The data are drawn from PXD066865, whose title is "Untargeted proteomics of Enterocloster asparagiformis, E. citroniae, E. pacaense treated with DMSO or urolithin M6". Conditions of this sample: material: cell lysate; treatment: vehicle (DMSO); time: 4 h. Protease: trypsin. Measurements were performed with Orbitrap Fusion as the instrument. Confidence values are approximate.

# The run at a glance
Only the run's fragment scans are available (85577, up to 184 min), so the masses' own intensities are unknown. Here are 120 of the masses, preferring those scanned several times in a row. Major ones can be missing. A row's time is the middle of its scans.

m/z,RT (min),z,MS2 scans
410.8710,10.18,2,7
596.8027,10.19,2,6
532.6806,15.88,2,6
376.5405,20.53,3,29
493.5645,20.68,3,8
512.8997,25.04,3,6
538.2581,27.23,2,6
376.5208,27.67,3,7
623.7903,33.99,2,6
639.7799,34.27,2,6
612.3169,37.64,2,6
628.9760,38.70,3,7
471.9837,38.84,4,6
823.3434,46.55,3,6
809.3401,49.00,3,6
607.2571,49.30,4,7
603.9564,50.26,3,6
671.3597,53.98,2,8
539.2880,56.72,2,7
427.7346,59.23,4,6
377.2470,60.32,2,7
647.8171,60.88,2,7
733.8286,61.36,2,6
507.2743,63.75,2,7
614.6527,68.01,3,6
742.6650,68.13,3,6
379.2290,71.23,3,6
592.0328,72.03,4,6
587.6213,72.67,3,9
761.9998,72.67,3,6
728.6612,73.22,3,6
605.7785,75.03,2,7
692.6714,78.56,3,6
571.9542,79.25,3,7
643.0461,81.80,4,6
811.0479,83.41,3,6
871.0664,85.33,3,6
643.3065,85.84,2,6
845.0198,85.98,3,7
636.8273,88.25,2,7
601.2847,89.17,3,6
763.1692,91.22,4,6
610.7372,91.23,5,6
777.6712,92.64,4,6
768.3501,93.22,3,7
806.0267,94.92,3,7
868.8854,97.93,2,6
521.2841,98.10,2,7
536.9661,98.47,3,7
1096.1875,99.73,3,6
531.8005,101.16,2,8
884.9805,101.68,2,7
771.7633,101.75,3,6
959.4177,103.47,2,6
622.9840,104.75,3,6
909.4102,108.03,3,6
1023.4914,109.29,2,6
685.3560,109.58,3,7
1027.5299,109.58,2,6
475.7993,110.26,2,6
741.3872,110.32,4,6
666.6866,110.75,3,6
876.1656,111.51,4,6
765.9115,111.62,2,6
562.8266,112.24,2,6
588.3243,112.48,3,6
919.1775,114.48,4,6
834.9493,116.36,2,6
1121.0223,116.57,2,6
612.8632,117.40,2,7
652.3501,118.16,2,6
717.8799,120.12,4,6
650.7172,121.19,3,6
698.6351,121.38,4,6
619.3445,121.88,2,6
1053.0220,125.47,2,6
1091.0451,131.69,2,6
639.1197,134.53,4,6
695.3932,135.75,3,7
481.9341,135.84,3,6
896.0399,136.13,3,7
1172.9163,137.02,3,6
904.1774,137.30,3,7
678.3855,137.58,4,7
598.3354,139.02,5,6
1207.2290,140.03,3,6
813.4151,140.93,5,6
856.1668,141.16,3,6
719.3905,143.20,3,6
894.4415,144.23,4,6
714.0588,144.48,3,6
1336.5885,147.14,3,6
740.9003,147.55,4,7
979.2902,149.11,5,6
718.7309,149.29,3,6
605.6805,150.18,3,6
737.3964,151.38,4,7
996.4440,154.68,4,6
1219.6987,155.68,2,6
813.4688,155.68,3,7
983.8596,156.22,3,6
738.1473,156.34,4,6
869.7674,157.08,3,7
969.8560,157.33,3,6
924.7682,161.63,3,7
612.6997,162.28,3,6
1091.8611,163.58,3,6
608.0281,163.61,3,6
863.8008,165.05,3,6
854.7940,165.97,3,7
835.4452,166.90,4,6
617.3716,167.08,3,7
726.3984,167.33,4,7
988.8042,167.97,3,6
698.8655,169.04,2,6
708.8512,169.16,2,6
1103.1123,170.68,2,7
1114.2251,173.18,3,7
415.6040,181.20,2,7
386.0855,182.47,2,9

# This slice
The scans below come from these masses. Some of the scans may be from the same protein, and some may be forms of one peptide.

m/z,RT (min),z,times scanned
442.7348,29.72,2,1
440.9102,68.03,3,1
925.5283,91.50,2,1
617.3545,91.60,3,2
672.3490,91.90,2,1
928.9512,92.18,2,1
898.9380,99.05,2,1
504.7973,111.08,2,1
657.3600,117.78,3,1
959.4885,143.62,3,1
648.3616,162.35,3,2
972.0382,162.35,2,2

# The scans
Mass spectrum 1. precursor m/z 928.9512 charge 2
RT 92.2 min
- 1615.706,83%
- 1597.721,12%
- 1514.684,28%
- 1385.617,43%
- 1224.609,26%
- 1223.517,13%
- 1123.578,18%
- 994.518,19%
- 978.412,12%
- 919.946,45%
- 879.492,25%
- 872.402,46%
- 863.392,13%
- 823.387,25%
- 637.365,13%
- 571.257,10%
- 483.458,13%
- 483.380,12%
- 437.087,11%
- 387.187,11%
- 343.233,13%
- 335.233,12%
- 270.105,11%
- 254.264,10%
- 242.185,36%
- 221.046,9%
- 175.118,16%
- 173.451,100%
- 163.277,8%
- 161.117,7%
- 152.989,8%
Match: IKTEC[+58.0055]TEDEISYVIR
Estimated confidence: very likely
Source protein: Thiamine pyrophosphate enzyme, central domain protein (CLOSTASPAR_01054, C0CVQ1, [Clostridium] asparagiforme)
Peak annotations: 175.118 y1+ | 242.185 b2+ | 343.233 b3+ | 637.365 y5+ | 863.392 b7+ | 872.402 y14++ | 879.492 y7+ | 919.946 parent-H2O++ | 978.412 b8+ | 994.518 y8+ | 1123.578 y9+ | 1224.609 y10+ | 1385.617 y11+ | 1514.684 y12+ | 1597.721 y13-H2O+ | 1615.706 y13+

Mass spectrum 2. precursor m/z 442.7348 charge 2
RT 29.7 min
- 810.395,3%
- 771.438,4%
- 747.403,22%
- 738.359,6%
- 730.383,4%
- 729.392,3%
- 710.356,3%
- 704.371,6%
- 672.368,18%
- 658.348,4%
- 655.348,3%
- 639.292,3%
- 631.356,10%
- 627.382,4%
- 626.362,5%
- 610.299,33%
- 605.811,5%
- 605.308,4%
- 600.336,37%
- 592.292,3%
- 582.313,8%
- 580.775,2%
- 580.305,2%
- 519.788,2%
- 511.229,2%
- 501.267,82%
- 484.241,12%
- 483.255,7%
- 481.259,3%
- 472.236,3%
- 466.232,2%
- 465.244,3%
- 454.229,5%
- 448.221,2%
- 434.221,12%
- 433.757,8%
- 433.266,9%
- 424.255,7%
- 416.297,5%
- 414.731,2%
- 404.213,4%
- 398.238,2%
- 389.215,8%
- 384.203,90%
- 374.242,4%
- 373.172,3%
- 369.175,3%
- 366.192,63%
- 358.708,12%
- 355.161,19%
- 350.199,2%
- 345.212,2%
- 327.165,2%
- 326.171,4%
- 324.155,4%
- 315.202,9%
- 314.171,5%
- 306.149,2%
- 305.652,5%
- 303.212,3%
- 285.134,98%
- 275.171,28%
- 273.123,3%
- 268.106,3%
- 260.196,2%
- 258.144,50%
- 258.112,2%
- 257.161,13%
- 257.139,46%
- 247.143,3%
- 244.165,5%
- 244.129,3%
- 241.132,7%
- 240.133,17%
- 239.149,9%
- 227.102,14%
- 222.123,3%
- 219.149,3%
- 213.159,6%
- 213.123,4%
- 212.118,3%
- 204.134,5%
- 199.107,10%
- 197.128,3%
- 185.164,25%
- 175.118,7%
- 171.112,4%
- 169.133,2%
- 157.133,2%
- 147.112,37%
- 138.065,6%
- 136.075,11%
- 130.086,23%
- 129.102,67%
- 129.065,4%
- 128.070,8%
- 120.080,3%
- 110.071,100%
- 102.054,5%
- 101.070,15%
Match: HFVPEQK
Estimated confidence: near certain
Source protein: Thiamine pyrophosphate enzyme, central domain protein (CLOSTASPAR_01054, C0CVQ1, [Clostridium] asparagiforme)
Peak annotations: 101.070 imm(Q) | 102.054 imm(E) | 110.071 imm(H) | 120.080 imm(F) | 129.102 y1-H2O+ | 130.086 y1-NH3+ | 147.112 y1+ | 169.133 int(VP-CO) | 197.128 int(VP) | 199.107 int(PE-CO) | 219.149 int(FV-CO) | 227.102 int(PE) | 241.132 b4++ | 247.143 int(FV) | 257.139 a2+ | 257.161 y2-H2O+ | 258.144 y2-NH3+ | 275.171 y2+ | 285.134 b2+ | 305.652 b5++ | 326.171 int(VPE) | 355.161 int(PEQ) | 366.192 b3-H2O+ | 384.203 b3+ | 404.213 y3+ | 434.221 parent-NH3++ | 454.229 int(VPEQ) | 481.259 b4+ | 483.255 y4-H2O+ | 484.241 y4-NH3+ | 501.267 y4+ | 592.292 b5-H2O+ | 600.336 y5+ | 610.299 b5+ | 729.392 y6-H2O+ | 730.383 y6-NH3+ | 738.359 b6+ | 747.403 y6+

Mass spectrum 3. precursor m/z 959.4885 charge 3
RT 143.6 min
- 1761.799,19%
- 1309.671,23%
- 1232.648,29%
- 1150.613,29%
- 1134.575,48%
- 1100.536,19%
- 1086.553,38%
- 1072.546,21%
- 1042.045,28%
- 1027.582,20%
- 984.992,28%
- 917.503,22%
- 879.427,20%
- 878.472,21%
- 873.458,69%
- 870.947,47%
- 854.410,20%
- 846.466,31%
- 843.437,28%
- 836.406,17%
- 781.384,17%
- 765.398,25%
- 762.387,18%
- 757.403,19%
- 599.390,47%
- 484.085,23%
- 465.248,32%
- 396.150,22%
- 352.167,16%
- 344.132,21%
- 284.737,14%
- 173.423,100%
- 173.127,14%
Match: SGNPGPVWLDIPMDIQEAEIDPNKLK
Estimated confidence: very likely
Source protein: Thiamine pyrophosphate enzyme, central domain protein (CLOSTASPAR_01054, C0CVQ1, [Clostridium] asparagiforme)
Peak annotations: 396.150 b5-NH3+ | 599.390 y5+ | 870.947 y15++ | 873.458 y23+++ | 984.992 y17++ | 1027.582 y9+ | 1134.575 y19++ | 1232.648 y21++ | 1309.671 y23++

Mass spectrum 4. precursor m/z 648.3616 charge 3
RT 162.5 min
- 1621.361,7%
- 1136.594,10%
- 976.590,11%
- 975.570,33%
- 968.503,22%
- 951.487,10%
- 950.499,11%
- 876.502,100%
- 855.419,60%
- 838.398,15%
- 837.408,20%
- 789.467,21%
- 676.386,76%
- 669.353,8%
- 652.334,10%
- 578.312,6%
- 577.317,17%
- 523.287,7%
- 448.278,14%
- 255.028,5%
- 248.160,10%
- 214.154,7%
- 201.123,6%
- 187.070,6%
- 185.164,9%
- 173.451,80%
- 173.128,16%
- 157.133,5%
Match: QIGLQEADIVSIVESITK
Estimated confidence: near certain
Source protein: Thiamine pyrophosphate enzyme, central domain protein (CLOSTASPAR_01054, C0CVQ1, [Clostridium] asparagiforme)
Peak annotations: 173.128 int(SI-CO) | 187.070 int(AD) | 201.123 int(SI) | 214.154 a2+ | 248.160 y2+ | 448.278 y4+ | 523.287 b5-NH3+ | 577.317 y5+ | 652.334 b6-NH3+ | 669.353 b6+ | 676.386 y6+ | 789.467 y7+ | 837.408 b8-H2O+ | 838.398 b8-NH3+ | 855.419 b8+ | 876.502 y8+ | 950.499 b9-H2O+ | 968.503 b9+ | 975.570 y9+ | 1136.594 b11-H2O+

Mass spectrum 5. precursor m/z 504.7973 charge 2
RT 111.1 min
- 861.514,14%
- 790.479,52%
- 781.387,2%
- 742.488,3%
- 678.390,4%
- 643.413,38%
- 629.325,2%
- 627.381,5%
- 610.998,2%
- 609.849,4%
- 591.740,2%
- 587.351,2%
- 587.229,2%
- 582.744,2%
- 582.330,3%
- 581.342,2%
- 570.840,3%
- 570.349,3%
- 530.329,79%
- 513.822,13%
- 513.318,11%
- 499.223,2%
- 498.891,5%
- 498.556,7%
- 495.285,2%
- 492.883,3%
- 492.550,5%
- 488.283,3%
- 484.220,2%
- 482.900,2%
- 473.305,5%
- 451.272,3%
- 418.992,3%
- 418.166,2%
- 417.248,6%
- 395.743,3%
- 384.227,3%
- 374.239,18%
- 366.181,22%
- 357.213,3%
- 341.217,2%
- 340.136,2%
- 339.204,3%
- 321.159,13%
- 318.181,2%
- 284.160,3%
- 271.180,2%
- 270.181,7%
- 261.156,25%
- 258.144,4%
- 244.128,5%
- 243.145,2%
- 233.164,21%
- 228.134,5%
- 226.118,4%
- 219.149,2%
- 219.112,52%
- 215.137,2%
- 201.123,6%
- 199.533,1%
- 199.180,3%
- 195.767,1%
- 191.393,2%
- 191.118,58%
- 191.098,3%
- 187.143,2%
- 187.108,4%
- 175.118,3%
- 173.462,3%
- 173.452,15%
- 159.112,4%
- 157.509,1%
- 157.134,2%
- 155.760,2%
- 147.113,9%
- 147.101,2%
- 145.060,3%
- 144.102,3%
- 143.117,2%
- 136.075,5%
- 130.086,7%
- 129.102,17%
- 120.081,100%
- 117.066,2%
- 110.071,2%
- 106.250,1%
Match: FAFIGVLNK
Estimated confidence: near certain
Source protein: Thiamine pyrophosphate enzyme, central domain protein (CLOSTASPAR_01054, C0CVQ1, [Clostridium] asparagiforme)
Peak annotations: 120.081 imm(F) | 129.102 y1-H2O+ | 130.086 y1-NH3+ | 147.113 y1+ | 191.118 a2+ | 219.112 b2+ | 228.134 int(LN) | 243.145 y2-H2O+ | 244.128 y2-NH3+ | 261.156 y2+ | 270.181 int(IGV) | 318.181 int(FIG) | 357.213 y3-NH3+ | 366.181 b3+ | 374.239 y3+ | 395.743 y7++ | 417.248 int(FIGV) | 473.305 y4+ | 530.329 y5+ | 643.413 y6+ | 790.479 y7+ | 861.514 y8+

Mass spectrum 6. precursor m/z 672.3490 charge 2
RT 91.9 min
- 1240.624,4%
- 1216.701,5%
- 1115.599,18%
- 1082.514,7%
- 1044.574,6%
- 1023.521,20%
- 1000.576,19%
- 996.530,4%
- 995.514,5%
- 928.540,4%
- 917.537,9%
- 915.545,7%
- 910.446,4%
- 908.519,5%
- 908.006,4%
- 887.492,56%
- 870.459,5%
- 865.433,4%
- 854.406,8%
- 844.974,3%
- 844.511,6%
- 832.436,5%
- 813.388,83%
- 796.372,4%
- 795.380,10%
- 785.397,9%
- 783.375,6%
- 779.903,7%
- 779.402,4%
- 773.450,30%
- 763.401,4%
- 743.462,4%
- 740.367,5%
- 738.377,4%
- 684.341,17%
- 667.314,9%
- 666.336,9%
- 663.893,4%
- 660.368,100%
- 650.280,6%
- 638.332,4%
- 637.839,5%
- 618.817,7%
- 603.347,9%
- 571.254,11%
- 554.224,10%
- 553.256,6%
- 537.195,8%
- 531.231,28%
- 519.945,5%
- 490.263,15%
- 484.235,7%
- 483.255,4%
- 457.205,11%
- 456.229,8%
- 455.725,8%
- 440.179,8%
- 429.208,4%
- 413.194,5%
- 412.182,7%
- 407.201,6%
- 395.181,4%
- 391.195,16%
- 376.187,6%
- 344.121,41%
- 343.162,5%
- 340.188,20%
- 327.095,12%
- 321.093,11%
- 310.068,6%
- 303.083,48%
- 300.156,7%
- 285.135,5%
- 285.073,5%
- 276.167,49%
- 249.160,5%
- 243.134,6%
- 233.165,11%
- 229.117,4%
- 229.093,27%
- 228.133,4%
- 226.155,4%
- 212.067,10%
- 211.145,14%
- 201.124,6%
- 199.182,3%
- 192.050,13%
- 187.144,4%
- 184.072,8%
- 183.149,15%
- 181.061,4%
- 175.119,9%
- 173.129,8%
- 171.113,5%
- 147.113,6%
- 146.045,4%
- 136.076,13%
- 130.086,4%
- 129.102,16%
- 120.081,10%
Match: NNDLNIGLVDTR
Estimated confidence: near certain
Source protein: Thiamine pyrophosphate enzyme, central domain protein (CLOSTASPAR_01054, C0CVQ1, [Clostridium] asparagiforme)
Peak annotations: 171.113 int(IG) | 175.119 y1+ | 201.124 int(DL-CO) | 212.067 b2-NH3+ | 228.133 int(LN) | 229.093 b2+ | 229.117 int(DL) | 276.167 y2+ | 327.095 b3-NH3+ | 343.162 int(NDL) | 344.121 b3+ | 391.195 y3+ | 429.208 a4+ | 440.179 b4-NH3+ | 457.205 b4+ | 490.263 y4+ | 554.224 b5-NH3+ | 571.254 b5+ | 603.347 y5+ | 660.368 y6+ | 773.450 y7+ | 887.492 y8+ | 1000.576 y9+ | 1115.599 y10+

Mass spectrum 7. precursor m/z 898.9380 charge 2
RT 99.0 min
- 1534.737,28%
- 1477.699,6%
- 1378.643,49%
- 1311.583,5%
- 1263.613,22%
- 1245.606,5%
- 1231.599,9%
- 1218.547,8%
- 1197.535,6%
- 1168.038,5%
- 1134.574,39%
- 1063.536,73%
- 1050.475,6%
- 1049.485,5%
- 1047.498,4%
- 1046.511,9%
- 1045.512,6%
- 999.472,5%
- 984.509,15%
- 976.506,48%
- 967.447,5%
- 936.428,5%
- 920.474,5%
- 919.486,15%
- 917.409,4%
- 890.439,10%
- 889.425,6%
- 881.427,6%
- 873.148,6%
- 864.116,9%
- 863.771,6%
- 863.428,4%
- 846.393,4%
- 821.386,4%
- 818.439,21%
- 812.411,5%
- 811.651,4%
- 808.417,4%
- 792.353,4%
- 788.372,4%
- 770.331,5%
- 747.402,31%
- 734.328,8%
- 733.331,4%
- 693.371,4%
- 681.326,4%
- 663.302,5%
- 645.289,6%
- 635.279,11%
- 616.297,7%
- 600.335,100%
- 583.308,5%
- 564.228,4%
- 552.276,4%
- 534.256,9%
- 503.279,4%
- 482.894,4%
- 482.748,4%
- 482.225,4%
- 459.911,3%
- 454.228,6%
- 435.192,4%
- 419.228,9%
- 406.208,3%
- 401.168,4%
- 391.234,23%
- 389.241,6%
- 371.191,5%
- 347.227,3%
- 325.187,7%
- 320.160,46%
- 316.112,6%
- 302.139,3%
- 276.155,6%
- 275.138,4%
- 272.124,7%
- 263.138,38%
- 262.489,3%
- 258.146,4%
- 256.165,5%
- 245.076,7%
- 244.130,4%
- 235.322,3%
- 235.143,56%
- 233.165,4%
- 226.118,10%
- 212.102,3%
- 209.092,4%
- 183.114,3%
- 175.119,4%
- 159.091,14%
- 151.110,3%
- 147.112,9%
Match: YVGVDEASGTAFPNLEK
Estimated confidence: near certain
Source protein: Thiamine pyrophosphate enzyme, central domain protein (CLOSTASPAR_01054, C0CVQ1, [Clostridium] asparagiforme)
Peak annotations: 147.112 y1+ | 212.102 int(PN) | 235.143 a2+ | 245.076 int(DE) | 256.165 int(VGV) | 258.146 y2-H2O+ | 263.138 b2+ | 272.124 int(GVD) | 276.155 y2+ | 316.112 int(DEA) | 320.160 b3+ | 325.187 int(PNL) | 371.191 int(VGVD) | 389.241 y3+ | 391.234 a4+ | 401.168 int(GVDE) | 419.228 b4+ | 454.228 int(PNLE) | 503.279 y4+ | 534.256 b5+ | 583.308 y5-NH3+ | 600.335 y5+ | 645.289 b6-H2O+ | 663.302 b6+ | 734.328 b7+ | 747.402 y6+ | 818.439 y7+ | 919.486 y8+ | 976.506 y9+ | 1046.511 y10-NH3+ | 1050.475 b11+ | 1063.536 y10+ | 1134.574 y11+ | 1197.535 b12+ | 1245.606 y12-H2O+ | 1263.613 y12+ | 1378.643 y13+ | 1477.699 y14+ | 1534.737 y15+

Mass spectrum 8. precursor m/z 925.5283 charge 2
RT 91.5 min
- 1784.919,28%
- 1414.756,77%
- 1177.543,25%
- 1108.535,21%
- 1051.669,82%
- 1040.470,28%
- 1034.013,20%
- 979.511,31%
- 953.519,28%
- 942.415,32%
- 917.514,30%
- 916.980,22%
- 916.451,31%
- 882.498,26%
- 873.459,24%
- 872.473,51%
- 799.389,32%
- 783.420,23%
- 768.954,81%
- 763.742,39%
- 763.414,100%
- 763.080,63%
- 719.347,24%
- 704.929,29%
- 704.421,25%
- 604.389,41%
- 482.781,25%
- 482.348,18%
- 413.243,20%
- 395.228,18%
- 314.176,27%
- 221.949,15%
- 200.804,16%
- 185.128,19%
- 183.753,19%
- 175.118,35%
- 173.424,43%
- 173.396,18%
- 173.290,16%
Match: ALEEAERPIIIVGQGVR
Estimated confidence: very likely
Source protein: Thiamine pyrophosphate enzyme, central domain protein (CLOSTASPAR_01054, C0CVQ1, [Clostridium] asparagiforme)
Peak annotations: 175.118 y1+ | 185.128 b2+ | 314.176 b3+ | 604.389 y11++ | 704.421 y13++ | 704.929 y13++ 13C | 768.954 y14++ | 799.389 b7+ | 1051.669 y10+

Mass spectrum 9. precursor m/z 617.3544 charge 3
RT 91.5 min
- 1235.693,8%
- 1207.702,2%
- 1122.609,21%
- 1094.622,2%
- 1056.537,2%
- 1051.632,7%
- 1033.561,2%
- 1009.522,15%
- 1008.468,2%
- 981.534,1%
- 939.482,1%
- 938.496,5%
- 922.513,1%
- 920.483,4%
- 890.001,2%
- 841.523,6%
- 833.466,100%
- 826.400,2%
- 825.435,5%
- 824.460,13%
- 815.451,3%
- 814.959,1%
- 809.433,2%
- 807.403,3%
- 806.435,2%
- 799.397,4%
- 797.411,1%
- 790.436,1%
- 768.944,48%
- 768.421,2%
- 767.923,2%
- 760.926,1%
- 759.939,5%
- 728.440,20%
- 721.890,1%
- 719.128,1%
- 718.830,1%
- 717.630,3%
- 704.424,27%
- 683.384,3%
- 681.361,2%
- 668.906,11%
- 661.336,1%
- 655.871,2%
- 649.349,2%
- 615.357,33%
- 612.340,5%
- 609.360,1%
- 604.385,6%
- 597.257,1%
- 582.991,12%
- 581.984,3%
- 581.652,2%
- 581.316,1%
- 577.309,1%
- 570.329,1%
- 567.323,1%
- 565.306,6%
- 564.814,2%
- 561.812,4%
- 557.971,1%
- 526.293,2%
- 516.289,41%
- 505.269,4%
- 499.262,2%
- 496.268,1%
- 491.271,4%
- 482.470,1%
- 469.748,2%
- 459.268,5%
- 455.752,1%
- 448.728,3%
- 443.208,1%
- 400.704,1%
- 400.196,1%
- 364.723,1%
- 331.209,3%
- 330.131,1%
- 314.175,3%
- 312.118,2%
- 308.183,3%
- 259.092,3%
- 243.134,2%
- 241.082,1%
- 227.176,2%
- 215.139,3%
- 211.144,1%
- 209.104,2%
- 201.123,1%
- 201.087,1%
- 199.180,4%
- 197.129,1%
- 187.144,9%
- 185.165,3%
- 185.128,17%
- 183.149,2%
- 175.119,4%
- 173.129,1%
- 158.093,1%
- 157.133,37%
Same neutral mass as scan 8, in a different charge state and at about the same time. Recurring here: that scan's b2+, b3+, b7+, y1+, y11++, y13++ and y14++.
Match: ALEEAERPIIIVGQGVR
Estimated confidence: near certain
Source protein: Thiamine pyrophosphate enzyme, central domain protein (CLOSTASPAR_01054, C0CVQ1, [Clostridium] asparagiforme)
Peak annotations: 157.133 a2+ | 158.093 y1-NH3+ | 175.119 y1+ | 183.149 int(PI-CO) | 185.128 b2+ | 199.180 int(II-CO) | 201.087 int(EA) | 211.144 int(PI) | 215.139 int(LE-CO) | 227.176 int(II) | 241.082 int(EE-H2O) | 243.134 int(LE) | 259.092 int(EE) | 308.183 y6++ | 312.118 int(EEA-H2O) | 314.175 b3+ | 330.131 int(EEA) | 331.209 y3+ | 364.723 y7++ | 400.196 b7++ | 443.208 b4+ | 448.728 b8++ | 459.268 y4+ | 496.268 b9-H2O++ | 499.262 y5-NH3+ | 505.269 b9++ | 516.289 y5+ | 561.812 b10++ | 604.385 y11++ | 615.357 y6+ | 668.906 y12++ | 704.424 y13++ | 728.440 y7+ | 759.939 y14-H2O++ | 768.944 y14++ | 799.397 b7+ | 824.460 y15-H2O++ | 833.466 y15++ | 841.523 y8+ | 890.001 y16++ | 981.534 a9+ | 1009.522 b9+ | 1094.622 a10+ | 1122.609 b10+ | 1207.702 a11+ | 1235.693 b11+

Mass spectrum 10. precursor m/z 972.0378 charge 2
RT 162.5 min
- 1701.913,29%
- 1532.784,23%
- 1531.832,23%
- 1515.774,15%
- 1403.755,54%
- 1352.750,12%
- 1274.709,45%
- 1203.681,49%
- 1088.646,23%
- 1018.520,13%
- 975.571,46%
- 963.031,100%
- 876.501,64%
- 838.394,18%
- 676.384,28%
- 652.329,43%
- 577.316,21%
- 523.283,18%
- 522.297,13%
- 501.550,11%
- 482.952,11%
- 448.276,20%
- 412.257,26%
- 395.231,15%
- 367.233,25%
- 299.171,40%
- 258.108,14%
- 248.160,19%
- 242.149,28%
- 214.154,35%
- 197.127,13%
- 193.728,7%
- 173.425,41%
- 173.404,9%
Same neutral mass as scan 4, at another charge and at about the same time. Shared peaks include scan 4's y2+, y4+, y5+, y6+, y8+ and y9+.
Match: QIGLQEADIVSIVESITK
Estimated confidence: near certain
Source protein: Thiamine pyrophosphate enzyme, central domain protein (CLOSTASPAR_01054, C0CVQ1, [Clostridium] asparagiforme)
Peak annotations: 214.154 a2+ | 242.149 b2+ | 248.160 y2+ | 258.108 int(QE) | 299.171 b3+ | 395.231 b4-NH3+ | 412.257 b4+ | 448.276 y4+ | 522.297 b5-H2O+ | 523.283 b5-NH3+ | 577.316 y5+ | 652.329 b6-NH3+ | 676.384 y6+ | 838.394 b8-NH3+ | 876.501 y8+ | 963.031 parent-H2O++ | 975.571 y9+ | 1088.646 y10+ | 1203.681 y11+ | 1274.709 y12+ | 1403.755 y13+ | 1531.832 y14+ | 1701.913 y16+

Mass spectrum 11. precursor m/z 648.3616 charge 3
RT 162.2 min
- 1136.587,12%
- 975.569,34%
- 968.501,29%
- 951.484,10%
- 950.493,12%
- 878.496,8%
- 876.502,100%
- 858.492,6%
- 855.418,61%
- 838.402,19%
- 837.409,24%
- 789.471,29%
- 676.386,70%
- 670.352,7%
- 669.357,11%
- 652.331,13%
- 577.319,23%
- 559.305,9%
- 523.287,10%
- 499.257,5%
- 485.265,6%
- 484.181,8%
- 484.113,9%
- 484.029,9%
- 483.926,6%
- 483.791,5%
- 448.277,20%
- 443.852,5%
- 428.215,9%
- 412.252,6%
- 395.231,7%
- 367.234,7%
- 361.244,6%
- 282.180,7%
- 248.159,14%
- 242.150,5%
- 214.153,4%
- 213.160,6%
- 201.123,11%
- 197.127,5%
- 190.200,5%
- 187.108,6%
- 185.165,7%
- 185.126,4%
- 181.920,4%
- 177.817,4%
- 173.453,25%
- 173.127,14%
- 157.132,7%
Same precursor as scan 4 and at about the same time. Shared peaks include scan 4's b9+, y2+, y4+, y5+, y6+, y7+, y8+ and y9+.
Match: QIGLQEADIVSIVESITK
Estimated confidence: near certain
Source protein: Thiamine pyrophosphate enzyme, central domain protein (CLOSTASPAR_01054, C0CVQ1, [Clostridium] asparagiforme)
Peak annotations: 173.127 int(SI-CO) | 185.165 int(IV-CO) | 187.108 int(VS) | 201.123 int(SI) | 213.160 int(IV) | 214.153 a2+ | 242.150 b2+ | 248.159 y2+ | 361.244 y3+ | 395.231 b4-NH3+ | 412.252 b4+ | 428.215 int(GLQE) | 448.277 y4+ | 523.287 b5-NH3+ | 559.305 y5-H2O+ | 577.319 y5+ | 652.331 b6-NH3+ | 669.357 b6+ | 676.386 y6+ | 789.471 y7+ | 837.409 b8-H2O+ | 838.402 b8-NH3+ | 855.418 b8+ | 858.492 y8-H2O+ | 876.502 y8+ | 950.493 b9-H2O+ | 951.484 b9-NH3+ | 968.501 b9+ | 975.569 y9+ | 1136.587 b11-H2O+

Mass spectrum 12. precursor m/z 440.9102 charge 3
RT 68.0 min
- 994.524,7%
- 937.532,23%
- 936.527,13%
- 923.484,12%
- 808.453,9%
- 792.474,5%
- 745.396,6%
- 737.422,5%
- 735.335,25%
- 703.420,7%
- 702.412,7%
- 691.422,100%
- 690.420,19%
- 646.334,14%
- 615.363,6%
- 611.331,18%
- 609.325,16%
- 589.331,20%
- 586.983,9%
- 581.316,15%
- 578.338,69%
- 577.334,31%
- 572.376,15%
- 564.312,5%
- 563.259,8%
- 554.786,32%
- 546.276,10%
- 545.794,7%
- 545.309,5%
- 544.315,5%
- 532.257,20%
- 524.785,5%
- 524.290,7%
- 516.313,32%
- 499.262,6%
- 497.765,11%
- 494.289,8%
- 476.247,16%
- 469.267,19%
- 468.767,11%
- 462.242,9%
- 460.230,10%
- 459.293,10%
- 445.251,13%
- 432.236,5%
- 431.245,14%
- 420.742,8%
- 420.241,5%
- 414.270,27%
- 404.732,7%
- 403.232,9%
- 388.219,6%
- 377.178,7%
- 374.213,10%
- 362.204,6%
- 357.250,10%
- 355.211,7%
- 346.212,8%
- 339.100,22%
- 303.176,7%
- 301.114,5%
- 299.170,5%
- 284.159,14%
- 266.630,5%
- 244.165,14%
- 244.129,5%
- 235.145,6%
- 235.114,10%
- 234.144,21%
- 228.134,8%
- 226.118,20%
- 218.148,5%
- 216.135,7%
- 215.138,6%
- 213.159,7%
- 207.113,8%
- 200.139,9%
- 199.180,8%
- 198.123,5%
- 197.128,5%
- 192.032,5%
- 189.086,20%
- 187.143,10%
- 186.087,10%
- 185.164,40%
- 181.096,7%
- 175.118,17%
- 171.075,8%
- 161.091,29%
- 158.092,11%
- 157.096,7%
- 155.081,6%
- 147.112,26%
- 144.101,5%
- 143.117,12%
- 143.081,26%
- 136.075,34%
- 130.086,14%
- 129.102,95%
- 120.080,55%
Match: VINADAKDFISK
Estimated confidence: near certain
Source protein: Thiamine pyrophosphate enzyme, central domain protein (CLOSTASPAR_01054, C0CVQ1, [Clostridium] asparagiforme)
Peak annotations: 120.080 imm(F) | 129.102 y1-H2O+ | 130.086 y1-NH3+ | 147.112 y1+ | 185.164 a2+ | 213.159 b2+ | 216.135 y2-H2O+ | 234.144 y2+ | 299.170 int(INA) | 301.114 int(NAD) | 404.732 y7++ | 462.242 y8++ | 494.289 y4+ | 497.765 y9++ | 546.276 y10-NH3++ | 554.786 y10++ | 609.325 y5+ | 611.331 y11++ | 737.422 y6+ | 808.453 y7+ | 923.484 y8+ | 994.524 y9+
Apparently also in the isolation window: GVPQPHILVSDR, 3+, precursor 439.91. Ions: 157.096 b2+ | 175.118 y1+ | 377.178 y3+ | 476.247 y4+ | 589.331 y5+ | 702.412 y6+ | 936.527 y8+

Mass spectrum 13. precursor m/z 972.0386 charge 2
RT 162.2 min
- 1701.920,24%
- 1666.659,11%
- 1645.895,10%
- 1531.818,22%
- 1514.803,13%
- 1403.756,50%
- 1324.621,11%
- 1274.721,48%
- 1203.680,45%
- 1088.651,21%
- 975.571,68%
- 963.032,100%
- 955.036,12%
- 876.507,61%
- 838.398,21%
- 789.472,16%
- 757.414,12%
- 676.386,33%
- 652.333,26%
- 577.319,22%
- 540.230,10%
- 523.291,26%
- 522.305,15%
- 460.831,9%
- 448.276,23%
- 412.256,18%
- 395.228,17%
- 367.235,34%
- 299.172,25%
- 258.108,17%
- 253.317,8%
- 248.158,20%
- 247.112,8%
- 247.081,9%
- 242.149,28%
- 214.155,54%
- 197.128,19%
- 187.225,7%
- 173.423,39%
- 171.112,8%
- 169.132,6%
The same neutral mass as scan 4, at another charge and at about the same time. Recurring here: that scan's y2+, y4+, y5+, y6+, y7+, y8+ and y9+.
Match: QIGLQEADIVSIVESITK
Estimated confidence: near certain
Source protein: Thiamine pyrophosphate enzyme, central domain protein (CLOSTASPAR_01054, C0CVQ1, [Clostridium] asparagiforme)
Peak annotations: 171.112 int(IG) | 214.155 a2+ | 242.149 b2+ | 248.158 y2+ | 258.108 int(QE) | 299.172 b3+ | 395.228 b4-NH3+ | 412.256 b4+ | 448.276 y4+ | 522.305 b5-H2O+ | 523.291 b5-NH3+ | 577.319 y5+ | 652.333 b6-NH3+ | 676.386 y6+ | 757.414 y14-H2O++ | 789.472 y7+ | 838.398 b8-NH3+ | 876.507 y8+ | 963.032 parent-H2O++ | 975.571 y9+ | 1088.651 y10+ | 1203.680 y11+ | 1274.721 y12+ | 1403.756 y13+ | 1514.803 y14-NH3+ | 1531.818 y14+ | 1701.920 y16+

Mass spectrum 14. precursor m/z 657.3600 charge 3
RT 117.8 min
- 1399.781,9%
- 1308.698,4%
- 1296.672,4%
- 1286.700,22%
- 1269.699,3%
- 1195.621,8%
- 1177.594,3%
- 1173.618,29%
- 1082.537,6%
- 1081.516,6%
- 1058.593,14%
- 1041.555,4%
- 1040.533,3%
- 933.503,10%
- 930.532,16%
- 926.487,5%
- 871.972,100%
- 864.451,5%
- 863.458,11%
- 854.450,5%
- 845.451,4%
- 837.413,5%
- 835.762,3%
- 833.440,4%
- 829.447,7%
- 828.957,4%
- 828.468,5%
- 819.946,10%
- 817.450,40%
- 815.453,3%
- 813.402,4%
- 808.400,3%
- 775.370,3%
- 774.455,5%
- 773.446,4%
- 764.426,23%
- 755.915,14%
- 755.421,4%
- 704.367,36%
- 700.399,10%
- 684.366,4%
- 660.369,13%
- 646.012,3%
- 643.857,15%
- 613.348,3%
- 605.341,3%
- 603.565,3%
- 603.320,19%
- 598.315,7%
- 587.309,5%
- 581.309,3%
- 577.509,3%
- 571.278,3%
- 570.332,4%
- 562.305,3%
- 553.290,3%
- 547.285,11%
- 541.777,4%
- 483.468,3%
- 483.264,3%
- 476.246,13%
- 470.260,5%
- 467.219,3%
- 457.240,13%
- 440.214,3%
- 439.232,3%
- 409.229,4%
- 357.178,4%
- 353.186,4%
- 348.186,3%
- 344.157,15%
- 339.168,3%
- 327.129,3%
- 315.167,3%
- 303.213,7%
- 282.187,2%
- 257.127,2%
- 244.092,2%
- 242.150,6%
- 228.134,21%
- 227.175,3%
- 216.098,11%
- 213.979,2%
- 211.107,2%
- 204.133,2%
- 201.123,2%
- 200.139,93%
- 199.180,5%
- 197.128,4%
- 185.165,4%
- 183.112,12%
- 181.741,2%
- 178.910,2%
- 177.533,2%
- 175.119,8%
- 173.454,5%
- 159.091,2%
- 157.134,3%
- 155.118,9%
Match: NISQQIIDQIITGNEKR
Estimated confidence: near certain
Source protein: PpGpp synthetase/RelA/SpoT-type nucleotidyltransferase/flagellin-specific chaperone FliS (ABID13_000170, A0A3E2VFA5, Enterocloster citroniae)
Peak annotations: 175.119 y1+ | 183.112 int(IS-H2O) | 199.180 int(II-CO) | 200.139 a2+ | 201.123 int(IS) | 211.107 b2-NH3+ | 216.098 int(SQ) | 227.175 int(II) | 228.134 b2+ | 242.150 int(QI) | 244.092 int(DQ) | 303.213 y2+ | 315.167 b3+ | 344.157 int(SQQ) | 357.178 int(IDQ) | 409.229 y7++ | 457.240 int(ISQQ) | 470.260 int(QIID) | 571.278 b5+ | 587.309 y10++ | 603.320 y5+ | 643.857 y11++ | 684.366 b6+ | 700.399 y12++ | 704.367 y6+ | 755.421 y13-H2O++ | 755.915 y13-NH3++ | 764.426 y13++ | 817.450 y7+ | 819.946 y14-NH3++ | 863.458 y15-NH3++ | 871.972 y15++ | 930.532 y8+ | 1040.533 b9+ | 1058.593 y9+ | 1173.618 y10+ | 1286.700 y11+ | 1399.781 y12+

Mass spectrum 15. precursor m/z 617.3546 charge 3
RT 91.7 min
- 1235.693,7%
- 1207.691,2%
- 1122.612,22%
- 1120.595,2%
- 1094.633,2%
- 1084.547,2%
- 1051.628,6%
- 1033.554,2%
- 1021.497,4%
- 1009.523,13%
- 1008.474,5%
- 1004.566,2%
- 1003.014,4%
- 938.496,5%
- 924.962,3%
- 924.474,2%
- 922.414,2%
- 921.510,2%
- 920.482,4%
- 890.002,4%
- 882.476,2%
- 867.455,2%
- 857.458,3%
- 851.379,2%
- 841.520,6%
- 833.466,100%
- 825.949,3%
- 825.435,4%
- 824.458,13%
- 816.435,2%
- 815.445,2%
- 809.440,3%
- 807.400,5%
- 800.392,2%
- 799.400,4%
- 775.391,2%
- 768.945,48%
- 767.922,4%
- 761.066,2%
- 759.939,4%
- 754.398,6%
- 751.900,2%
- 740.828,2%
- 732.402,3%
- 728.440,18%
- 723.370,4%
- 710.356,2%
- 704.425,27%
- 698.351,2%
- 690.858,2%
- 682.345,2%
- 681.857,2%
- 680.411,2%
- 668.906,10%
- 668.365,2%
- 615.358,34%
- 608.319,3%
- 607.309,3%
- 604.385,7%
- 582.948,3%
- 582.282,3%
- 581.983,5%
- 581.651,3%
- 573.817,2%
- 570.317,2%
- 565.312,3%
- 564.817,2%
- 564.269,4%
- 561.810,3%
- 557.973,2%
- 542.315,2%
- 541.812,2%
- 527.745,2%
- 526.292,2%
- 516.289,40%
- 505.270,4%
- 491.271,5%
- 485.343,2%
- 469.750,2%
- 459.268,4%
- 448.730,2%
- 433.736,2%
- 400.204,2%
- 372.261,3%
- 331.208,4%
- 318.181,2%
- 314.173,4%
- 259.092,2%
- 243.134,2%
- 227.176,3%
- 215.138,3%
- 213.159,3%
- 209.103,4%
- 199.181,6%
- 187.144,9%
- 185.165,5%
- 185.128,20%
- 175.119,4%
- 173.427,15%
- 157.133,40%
The same neutral mass as scan 8, in a different charge state and at about the same time. The peaks in common include scan 8's b2+, b3+, b7+, y1+, y11++, y13++ and y14++.
Match: ALEEAERPIIIVGQGVR
Estimated confidence: near certain
Source protein: Thiamine pyrophosphate enzyme, central domain protein (CLOSTASPAR_01054, C0CVQ1, [Clostridium] asparagiforme)
Peak annotations: 157.133 a2+ | 175.119 y1+ | 185.128 b2+ | 185.165 int(IV-CO) | 199.181 int(II-CO) | 213.159 int(IV) | 215.138 int(LE-CO) | 227.176 int(II) | 243.134 int(LE) | 259.092 int(EE) | 314.173 b3+ | 331.208 y3+ | 400.204 b7++ | 448.730 b8++ | 459.268 y4+ | 505.270 b9++ | 516.289 y5+ | 561.810 b10++ | 604.385 y11++ | 615.358 y6+ | 668.906 y12++ | 704.425 y13++ | 728.440 y7+ | 759.939 y14-H2O++ | 768.945 y14++ | 799.400 b7+ | 824.458 y15-H2O++ | 833.466 y15++ | 841.520 y8+ | 890.002 y16++ | 1009.523 b9+ | 1122.612 b10+ | 1235.693 b11+

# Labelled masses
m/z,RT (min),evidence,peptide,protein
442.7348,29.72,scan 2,HFVPEQK,"Thiamine pyrophosphate enzyme, central domain protein (C0CVQ1)"
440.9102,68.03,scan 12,VINADAKDFISK,"Thiamine pyrophosphate enzyme, central domain protein (C0CVQ1)"
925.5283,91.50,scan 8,ALEEAERPIIIVGQGVR,"Thiamine pyrophosphate enzyme, central domain protein (C0CVQ1)"
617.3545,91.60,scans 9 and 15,ALEEAERPIIIVGQGVR,"Thiamine pyrophosphate enzyme, central domain protein (C0CVQ1)"
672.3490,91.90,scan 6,NNDLNIGLVDTR,"Thiamine pyrophosphate enzyme, central domain protein (C0CVQ1)"
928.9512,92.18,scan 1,IKTEC[+58.0055]TEDEISYVIR,"Thiamine pyrophosphate enzyme, central domain protein (C0CVQ1)"
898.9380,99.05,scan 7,YVGVDEASGTAFPNLEK,"Thiamine pyrophosphate enzyme, central domain protein (C0CVQ1)"
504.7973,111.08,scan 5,FAFIGVLNK,"Thiamine pyrophosphate enzyme, central domain protein (C0CVQ1)"
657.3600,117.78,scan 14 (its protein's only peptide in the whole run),NISQQIIDQIITGNEKR,PpGpp synthetase/RelA/SpoT-type nucleotidyltransferase/flagellin-specific chaperone FliS (A0A3E2VFA5) (rests on one peptide)
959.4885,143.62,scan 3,SGNPGPVWLDIPMDIQEAEIDPNKLK,"Thiamine pyrophosphate enzyme, central domain protein (C0CVQ1)"
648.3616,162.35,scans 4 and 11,QIGLQEADIVSIVESITK,"Thiamine pyrophosphate enzyme, central domain protein (C0CVQ1)"
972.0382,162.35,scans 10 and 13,QIGLQEADIVSIVESITK,"Thiamine pyrophosphate enzyme, central domain protein (C0CVQ1)"

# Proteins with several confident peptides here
- Scans 1, 2, 3, 4, 5, 6, 7, 8, 9, 10, 11, 12, 13 and 15: 9 peptides of Thiamine pyrophosphate enzyme, central domain protein (CLOSTASPAR_01054, C0CVQ1, [Clostridium] asparagiforme). These scans cover residues 11-28, 52-116, 148-159, 220-231, 271-279 and 390-406 of its 495 residues.